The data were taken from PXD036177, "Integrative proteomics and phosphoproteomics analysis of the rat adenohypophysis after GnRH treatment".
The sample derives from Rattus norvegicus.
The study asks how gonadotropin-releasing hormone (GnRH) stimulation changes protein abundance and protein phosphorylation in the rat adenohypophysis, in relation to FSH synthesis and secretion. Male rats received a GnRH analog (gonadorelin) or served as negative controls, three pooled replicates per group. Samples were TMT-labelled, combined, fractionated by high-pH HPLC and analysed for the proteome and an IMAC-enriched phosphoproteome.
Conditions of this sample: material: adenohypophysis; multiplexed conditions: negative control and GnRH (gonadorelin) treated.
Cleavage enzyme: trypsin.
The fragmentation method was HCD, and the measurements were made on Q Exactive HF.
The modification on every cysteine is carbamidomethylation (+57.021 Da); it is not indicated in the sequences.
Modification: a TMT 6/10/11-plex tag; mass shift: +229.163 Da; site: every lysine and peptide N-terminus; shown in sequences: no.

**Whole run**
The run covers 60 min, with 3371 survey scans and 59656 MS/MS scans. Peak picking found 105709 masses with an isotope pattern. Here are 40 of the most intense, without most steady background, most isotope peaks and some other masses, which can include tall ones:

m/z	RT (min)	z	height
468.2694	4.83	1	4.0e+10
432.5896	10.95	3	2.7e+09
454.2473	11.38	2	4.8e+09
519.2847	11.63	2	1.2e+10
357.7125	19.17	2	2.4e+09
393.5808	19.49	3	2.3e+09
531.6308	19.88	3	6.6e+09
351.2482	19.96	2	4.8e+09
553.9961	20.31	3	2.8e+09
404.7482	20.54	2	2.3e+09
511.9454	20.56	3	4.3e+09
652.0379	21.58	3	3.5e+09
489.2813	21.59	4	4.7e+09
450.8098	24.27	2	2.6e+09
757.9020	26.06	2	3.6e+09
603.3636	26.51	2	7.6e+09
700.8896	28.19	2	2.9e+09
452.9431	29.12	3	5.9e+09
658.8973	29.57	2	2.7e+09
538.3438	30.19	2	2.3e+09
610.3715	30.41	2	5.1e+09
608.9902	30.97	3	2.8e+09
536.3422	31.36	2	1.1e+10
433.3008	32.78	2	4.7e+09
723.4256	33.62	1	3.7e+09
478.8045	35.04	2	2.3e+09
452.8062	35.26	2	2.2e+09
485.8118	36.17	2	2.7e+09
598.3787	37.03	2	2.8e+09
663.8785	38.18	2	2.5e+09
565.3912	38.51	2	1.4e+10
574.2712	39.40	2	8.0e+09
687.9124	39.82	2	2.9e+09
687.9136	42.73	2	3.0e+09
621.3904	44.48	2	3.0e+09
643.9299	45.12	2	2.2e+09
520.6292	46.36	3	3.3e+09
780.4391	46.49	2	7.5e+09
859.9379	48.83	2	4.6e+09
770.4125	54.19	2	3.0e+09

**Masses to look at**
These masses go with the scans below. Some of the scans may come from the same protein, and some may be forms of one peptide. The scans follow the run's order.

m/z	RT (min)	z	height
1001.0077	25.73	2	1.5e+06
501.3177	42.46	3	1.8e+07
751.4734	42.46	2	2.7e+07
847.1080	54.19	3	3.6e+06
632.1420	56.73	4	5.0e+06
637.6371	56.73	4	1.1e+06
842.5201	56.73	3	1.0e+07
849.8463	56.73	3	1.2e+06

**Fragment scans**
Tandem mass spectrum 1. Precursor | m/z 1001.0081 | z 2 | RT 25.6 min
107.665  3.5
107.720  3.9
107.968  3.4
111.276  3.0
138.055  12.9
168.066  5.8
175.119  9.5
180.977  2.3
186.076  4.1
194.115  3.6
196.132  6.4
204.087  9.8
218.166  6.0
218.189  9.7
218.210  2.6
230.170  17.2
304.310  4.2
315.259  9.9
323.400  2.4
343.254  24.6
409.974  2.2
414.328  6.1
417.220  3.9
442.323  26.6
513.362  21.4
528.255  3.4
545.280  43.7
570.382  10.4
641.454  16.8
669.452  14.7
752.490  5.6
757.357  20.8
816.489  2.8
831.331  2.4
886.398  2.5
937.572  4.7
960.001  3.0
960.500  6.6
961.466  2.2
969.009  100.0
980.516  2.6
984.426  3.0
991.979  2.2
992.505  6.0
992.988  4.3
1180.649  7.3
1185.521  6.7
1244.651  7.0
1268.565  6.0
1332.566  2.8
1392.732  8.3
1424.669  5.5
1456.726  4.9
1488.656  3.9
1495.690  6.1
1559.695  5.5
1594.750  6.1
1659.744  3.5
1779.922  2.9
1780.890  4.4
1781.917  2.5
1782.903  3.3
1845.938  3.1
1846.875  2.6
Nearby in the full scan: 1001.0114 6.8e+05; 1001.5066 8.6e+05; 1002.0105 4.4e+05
Suggested sequence: LVAGVM(ox)GQNEPDQGGQR
ID confidence: secure, 99%
Identified fragments:
y1	175.12
intact tag	230.17
a1	315.26
b1	343.25
a2	414.33
y4	417.22
b2	442.32
b3	513.36
y5-NH3	528.26
y5	545.28
b4	570.38
a5	641.45
b5	669.45
b6-CH4SO	752.49
y7	757.36
b6	816.49
y8	886.40
b8-CH4SO	937.57
prec-CH4SO²⁺	969.01
prec-NH3²⁺	992.51
b10-CH4SO	1180.65
y11	1185.52
b10	1244.65
y12-CH4SO	1268.57
y12	1332.57
b12-CH4SO	1392.73
b12	1456.73
y14	1488.66
y15-CH4SO	1495.69
y15	1559.70
y16-CH4SO	1594.75

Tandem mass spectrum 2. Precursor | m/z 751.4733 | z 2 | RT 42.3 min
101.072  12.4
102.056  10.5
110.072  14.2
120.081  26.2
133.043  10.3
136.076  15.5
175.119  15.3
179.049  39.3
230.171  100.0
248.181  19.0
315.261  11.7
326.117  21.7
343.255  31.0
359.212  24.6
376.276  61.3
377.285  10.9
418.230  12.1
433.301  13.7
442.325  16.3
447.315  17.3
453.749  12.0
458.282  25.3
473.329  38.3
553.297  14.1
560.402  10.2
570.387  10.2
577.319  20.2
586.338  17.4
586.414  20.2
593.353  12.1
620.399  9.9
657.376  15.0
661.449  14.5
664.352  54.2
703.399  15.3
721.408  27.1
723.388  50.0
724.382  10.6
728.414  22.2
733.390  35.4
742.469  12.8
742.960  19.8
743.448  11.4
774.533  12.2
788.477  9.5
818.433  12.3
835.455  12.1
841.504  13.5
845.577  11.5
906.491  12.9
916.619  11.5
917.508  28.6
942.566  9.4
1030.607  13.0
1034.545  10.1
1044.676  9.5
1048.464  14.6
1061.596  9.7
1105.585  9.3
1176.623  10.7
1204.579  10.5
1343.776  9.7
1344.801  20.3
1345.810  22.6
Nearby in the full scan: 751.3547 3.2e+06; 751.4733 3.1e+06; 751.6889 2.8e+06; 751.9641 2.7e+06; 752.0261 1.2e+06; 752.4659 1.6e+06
Suggested sequence: EVQAALTLAK
ID confidence: secure, 99%
Identified fragments:
imm Q	101.07
imm E	102.06
intact tag	230.17
b1	359.21
y1	376.28
y2	447.32
b2	458.28
y3	560.40
b3	586.34
b4	657.38
y4	661.45
b5	728.41
prec-H2O²⁺	742.47
prec-NH3²⁺	742.96
y5	774.53
b6	841.50
y6	845.58
y7	916.62
b7	942.57
y8	1044.68

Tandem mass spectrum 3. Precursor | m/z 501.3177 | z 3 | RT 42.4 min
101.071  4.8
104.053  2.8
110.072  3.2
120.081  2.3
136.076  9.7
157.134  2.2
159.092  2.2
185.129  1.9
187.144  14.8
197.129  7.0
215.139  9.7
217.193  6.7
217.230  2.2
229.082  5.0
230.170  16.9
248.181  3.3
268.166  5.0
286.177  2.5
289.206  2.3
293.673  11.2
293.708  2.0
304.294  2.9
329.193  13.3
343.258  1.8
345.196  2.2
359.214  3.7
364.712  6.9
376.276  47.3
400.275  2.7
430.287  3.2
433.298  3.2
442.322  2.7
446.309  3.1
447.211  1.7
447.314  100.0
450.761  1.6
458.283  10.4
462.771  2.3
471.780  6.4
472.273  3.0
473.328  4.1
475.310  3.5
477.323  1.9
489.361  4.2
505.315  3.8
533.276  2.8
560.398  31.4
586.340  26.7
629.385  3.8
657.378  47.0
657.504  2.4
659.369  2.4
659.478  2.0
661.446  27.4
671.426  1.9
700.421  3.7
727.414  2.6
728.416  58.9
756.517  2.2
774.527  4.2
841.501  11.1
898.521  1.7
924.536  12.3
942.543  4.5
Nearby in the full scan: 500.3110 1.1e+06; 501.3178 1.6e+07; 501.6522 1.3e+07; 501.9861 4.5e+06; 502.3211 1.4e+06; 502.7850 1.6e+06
The same neutral mass as scan 2, at another charge and at about the same time. Recurring here: scan 2's b4, b5, b6, y1, y2, y3, y4 and y5.
Suggested sequence: EVQAALTLAK
ID confidence: secure, 99%
Identified fragments:
imm Q	101.07
int(AL-CO)	157.13
int(AL)	185.13
int(LT-CO)	187.14
int(LT-H2O)	197.13
int(LT)	215.14
intact tag	230.17
int(ALT-H2O)	268.17
int(ALT)	286.18
b1	359.21
y1	376.28
a2	430.29
y2	447.31
b2	458.28
y3	560.40
b3	586.34
a4	629.39
b4	657.38
y4	661.45
a5	700.42
b5	728.42
y5-H2O	756.52
y5	774.53
b6	841.50
b7-H2O	924.54
b7	942.54

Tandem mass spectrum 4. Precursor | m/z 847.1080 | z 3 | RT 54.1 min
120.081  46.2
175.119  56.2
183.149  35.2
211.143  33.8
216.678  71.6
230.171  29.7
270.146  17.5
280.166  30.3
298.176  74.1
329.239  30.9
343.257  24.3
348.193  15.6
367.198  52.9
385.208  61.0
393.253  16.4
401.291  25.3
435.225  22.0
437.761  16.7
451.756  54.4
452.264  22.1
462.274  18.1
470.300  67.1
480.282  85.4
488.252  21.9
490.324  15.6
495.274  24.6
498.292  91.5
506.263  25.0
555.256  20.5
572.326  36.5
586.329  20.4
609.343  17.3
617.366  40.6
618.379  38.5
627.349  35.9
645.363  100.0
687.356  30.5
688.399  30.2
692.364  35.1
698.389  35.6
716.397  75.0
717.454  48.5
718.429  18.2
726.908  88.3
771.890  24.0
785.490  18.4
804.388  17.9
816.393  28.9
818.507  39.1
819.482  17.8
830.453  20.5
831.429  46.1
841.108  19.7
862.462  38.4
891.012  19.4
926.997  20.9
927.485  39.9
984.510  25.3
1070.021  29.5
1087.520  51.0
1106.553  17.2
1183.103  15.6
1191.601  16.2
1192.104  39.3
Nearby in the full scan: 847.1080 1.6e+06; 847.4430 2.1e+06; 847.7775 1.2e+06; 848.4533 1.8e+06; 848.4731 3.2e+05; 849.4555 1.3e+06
Suggested sequence: none found

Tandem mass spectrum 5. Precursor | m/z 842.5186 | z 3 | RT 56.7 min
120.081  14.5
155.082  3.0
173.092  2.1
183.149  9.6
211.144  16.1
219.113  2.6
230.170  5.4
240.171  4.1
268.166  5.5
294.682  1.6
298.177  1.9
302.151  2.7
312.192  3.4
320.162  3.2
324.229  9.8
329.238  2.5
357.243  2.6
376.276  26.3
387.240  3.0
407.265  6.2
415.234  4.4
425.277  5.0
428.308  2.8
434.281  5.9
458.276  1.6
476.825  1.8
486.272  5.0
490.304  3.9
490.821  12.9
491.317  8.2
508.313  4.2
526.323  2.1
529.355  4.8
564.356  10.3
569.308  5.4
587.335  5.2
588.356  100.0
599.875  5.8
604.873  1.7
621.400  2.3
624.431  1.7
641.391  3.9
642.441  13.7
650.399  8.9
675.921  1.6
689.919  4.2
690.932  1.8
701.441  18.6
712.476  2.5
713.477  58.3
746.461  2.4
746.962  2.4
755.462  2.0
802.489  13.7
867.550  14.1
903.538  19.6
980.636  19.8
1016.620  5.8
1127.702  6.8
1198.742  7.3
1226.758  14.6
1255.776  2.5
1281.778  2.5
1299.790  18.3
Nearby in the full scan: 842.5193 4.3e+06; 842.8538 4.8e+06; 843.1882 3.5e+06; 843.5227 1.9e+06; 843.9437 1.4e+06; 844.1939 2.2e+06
Suggested sequence: VVTIAPGLFATPLLTTLPDK
ID confidence: secure, 99%
Identified fragments:
imm F	120.08
int(PG)	155.08
int(AT)	173.09
int(PL-CO)	183.15
int(PL)	211.14
int(FA)	219.11
intact tag	230.17
int(PGL)	268.17
y3²⁺	294.68
int(FAT-H2O)	302.15
int(TPL)	312.19
int(FAT)	320.16
int(PLL)	324.23
b1	329.24
y1	376.28
int(PGLF)	415.23
int(TPLL)	425.28
b2	428.31
int(PGLFA)	486.27
int(PLLTT)	526.32
b3	529.36
y3	588.36
y9-H2O²⁺	604.87
b4-H2O	624.43
b4	642.44
y4	701.44
b5	713.48
y5	802.49
b7	867.55
y6	903.54
b8	980.64
y7	1016.62
b9	1127.70
b10	1198.74
y9	1226.76
b11-H2O	1281.78
b11	1299.79

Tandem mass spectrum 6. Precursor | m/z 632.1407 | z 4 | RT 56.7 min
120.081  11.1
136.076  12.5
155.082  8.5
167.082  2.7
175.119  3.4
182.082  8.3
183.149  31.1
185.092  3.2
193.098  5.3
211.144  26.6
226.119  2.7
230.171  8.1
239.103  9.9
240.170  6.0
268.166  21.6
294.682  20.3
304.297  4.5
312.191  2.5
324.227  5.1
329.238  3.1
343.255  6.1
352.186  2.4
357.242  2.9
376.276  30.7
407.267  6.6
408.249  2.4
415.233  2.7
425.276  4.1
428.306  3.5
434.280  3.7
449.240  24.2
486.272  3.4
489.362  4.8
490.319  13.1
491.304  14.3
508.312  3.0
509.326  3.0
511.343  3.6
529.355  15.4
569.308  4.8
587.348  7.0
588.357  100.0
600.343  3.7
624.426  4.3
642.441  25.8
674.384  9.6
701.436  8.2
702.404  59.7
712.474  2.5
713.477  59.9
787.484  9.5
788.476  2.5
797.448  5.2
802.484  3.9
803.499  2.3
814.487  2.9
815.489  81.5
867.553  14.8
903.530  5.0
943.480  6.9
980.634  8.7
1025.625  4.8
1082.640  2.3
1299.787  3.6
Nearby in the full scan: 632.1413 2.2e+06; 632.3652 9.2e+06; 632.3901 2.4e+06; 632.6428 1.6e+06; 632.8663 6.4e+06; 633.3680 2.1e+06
The same neutral mass as scan 5, at another charge and at about the same time. Shared peaks include scan 5's b8, b11, y1, y3, y3²⁺, y4, y5 and y6.
Suggested sequence: VVTIAPGLFATPLLTTLPDK
ID confidence: secure, 99%
Identified fragments:
imm F	120.08
int(PG)	155.08
int(PL-CO)	183.15
int(PL)	211.14
int(APG)	226.12
intact tag	230.17
int(PGL)	268.17
y3²⁺	294.68
int(TPL)	312.19
int(PLL)	324.23
b1	329.24
y1	376.28
int(PGLF)	415.23
int(TPLL)	425.28
b2	428.31
int(PGLFA)	486.27
y2	491.30
b3-H2O	511.34
b3	529.36
y3	588.36
b4-H2O	624.43
b4	642.44
y4	701.44
b5	713.48
y5	802.48
b7	867.55
y6	903.53
b8	980.63
b11	1299.79

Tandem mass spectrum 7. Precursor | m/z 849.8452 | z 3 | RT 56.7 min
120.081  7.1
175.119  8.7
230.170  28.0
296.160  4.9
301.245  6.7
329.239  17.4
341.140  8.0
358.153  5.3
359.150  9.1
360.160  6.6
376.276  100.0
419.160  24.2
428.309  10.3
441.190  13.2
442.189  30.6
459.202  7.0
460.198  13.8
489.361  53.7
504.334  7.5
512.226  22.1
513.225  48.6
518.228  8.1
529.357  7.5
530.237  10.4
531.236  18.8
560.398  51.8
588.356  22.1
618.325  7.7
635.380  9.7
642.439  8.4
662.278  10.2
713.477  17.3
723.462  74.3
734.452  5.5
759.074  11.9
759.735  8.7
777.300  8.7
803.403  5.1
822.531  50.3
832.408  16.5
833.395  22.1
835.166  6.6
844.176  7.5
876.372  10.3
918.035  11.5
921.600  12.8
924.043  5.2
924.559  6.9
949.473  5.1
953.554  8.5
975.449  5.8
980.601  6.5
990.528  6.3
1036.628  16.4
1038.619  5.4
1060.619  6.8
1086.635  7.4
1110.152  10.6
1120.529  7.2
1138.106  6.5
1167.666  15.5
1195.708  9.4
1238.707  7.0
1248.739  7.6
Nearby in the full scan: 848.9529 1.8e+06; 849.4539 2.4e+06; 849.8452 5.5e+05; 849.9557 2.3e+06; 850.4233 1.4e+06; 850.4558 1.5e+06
Suggested sequence: VVTIAPGLFATPLLTTLPDK, carrying a sodium ion in place of a proton (+21.982 Da) at an undetermined site
ID confidence: uncertain, 40%
Alternative assignments: none of these (uncertain, 60%)
Identified fragments:
imm F	120.08
intact tag	230.17
a1	301.25
b1	329.24
y1	376.28
b2	428.31
b3	529.36
b4	642.44
b5	713.48
prec-NH3³⁺	844.18
y15²⁺	918.04
y16²⁺	953.55
y7	1038.62
y18²⁺	1060.62
y19²⁺	1110.15
y9	1248.74

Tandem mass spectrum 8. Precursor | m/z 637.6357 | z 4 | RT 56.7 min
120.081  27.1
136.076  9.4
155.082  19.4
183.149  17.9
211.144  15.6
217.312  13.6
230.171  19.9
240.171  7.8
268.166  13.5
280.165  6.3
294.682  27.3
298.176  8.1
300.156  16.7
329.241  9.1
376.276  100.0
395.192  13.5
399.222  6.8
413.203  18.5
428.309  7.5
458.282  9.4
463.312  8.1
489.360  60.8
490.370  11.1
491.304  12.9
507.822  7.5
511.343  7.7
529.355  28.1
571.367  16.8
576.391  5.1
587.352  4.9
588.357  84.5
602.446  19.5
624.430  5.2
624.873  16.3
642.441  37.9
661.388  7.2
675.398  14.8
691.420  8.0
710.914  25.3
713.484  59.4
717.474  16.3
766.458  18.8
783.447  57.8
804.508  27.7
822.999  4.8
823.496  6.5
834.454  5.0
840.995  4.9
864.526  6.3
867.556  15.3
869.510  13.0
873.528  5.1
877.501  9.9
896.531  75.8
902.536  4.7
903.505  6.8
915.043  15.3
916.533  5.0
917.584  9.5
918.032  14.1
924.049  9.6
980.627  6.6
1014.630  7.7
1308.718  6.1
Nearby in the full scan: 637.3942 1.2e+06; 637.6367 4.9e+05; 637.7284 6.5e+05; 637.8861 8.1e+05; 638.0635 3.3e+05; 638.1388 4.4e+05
Suggested sequence: unknown

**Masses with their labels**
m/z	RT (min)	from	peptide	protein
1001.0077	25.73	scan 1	LVAGVM(ox)GQNEPDQGGQR	Hsd17b10
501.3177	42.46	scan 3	EVQAALTLAK	Hsd17b10
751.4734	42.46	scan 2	EVQAALTLAK	Hsd17b10
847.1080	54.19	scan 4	unlabelled	-
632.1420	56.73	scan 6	VVTIAPGLFATPLLTTLPDK	Hsd17b10
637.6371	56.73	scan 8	unlabelled	-
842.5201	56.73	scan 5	VVTIAPGLFATPLLTTLPDK	Hsd17b10
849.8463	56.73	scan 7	VVTIAPGLFATPLLTTLPDK and a sodium ion in place of a proton (+21.982 Da), position not fixed by the fragments (only a guess)	Hsd17b10, if the peptide is right

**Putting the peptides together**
- Scans 1, 2, 3, 5 and 6: 3 peptides of 3-hydroxyacyl-CoA dehydrogenase type-2 (Hsd17b10, O70351). These scans cover residues 70-79, 131-147 and 193-212 of its 261 residues. Scan 7 may belong here too.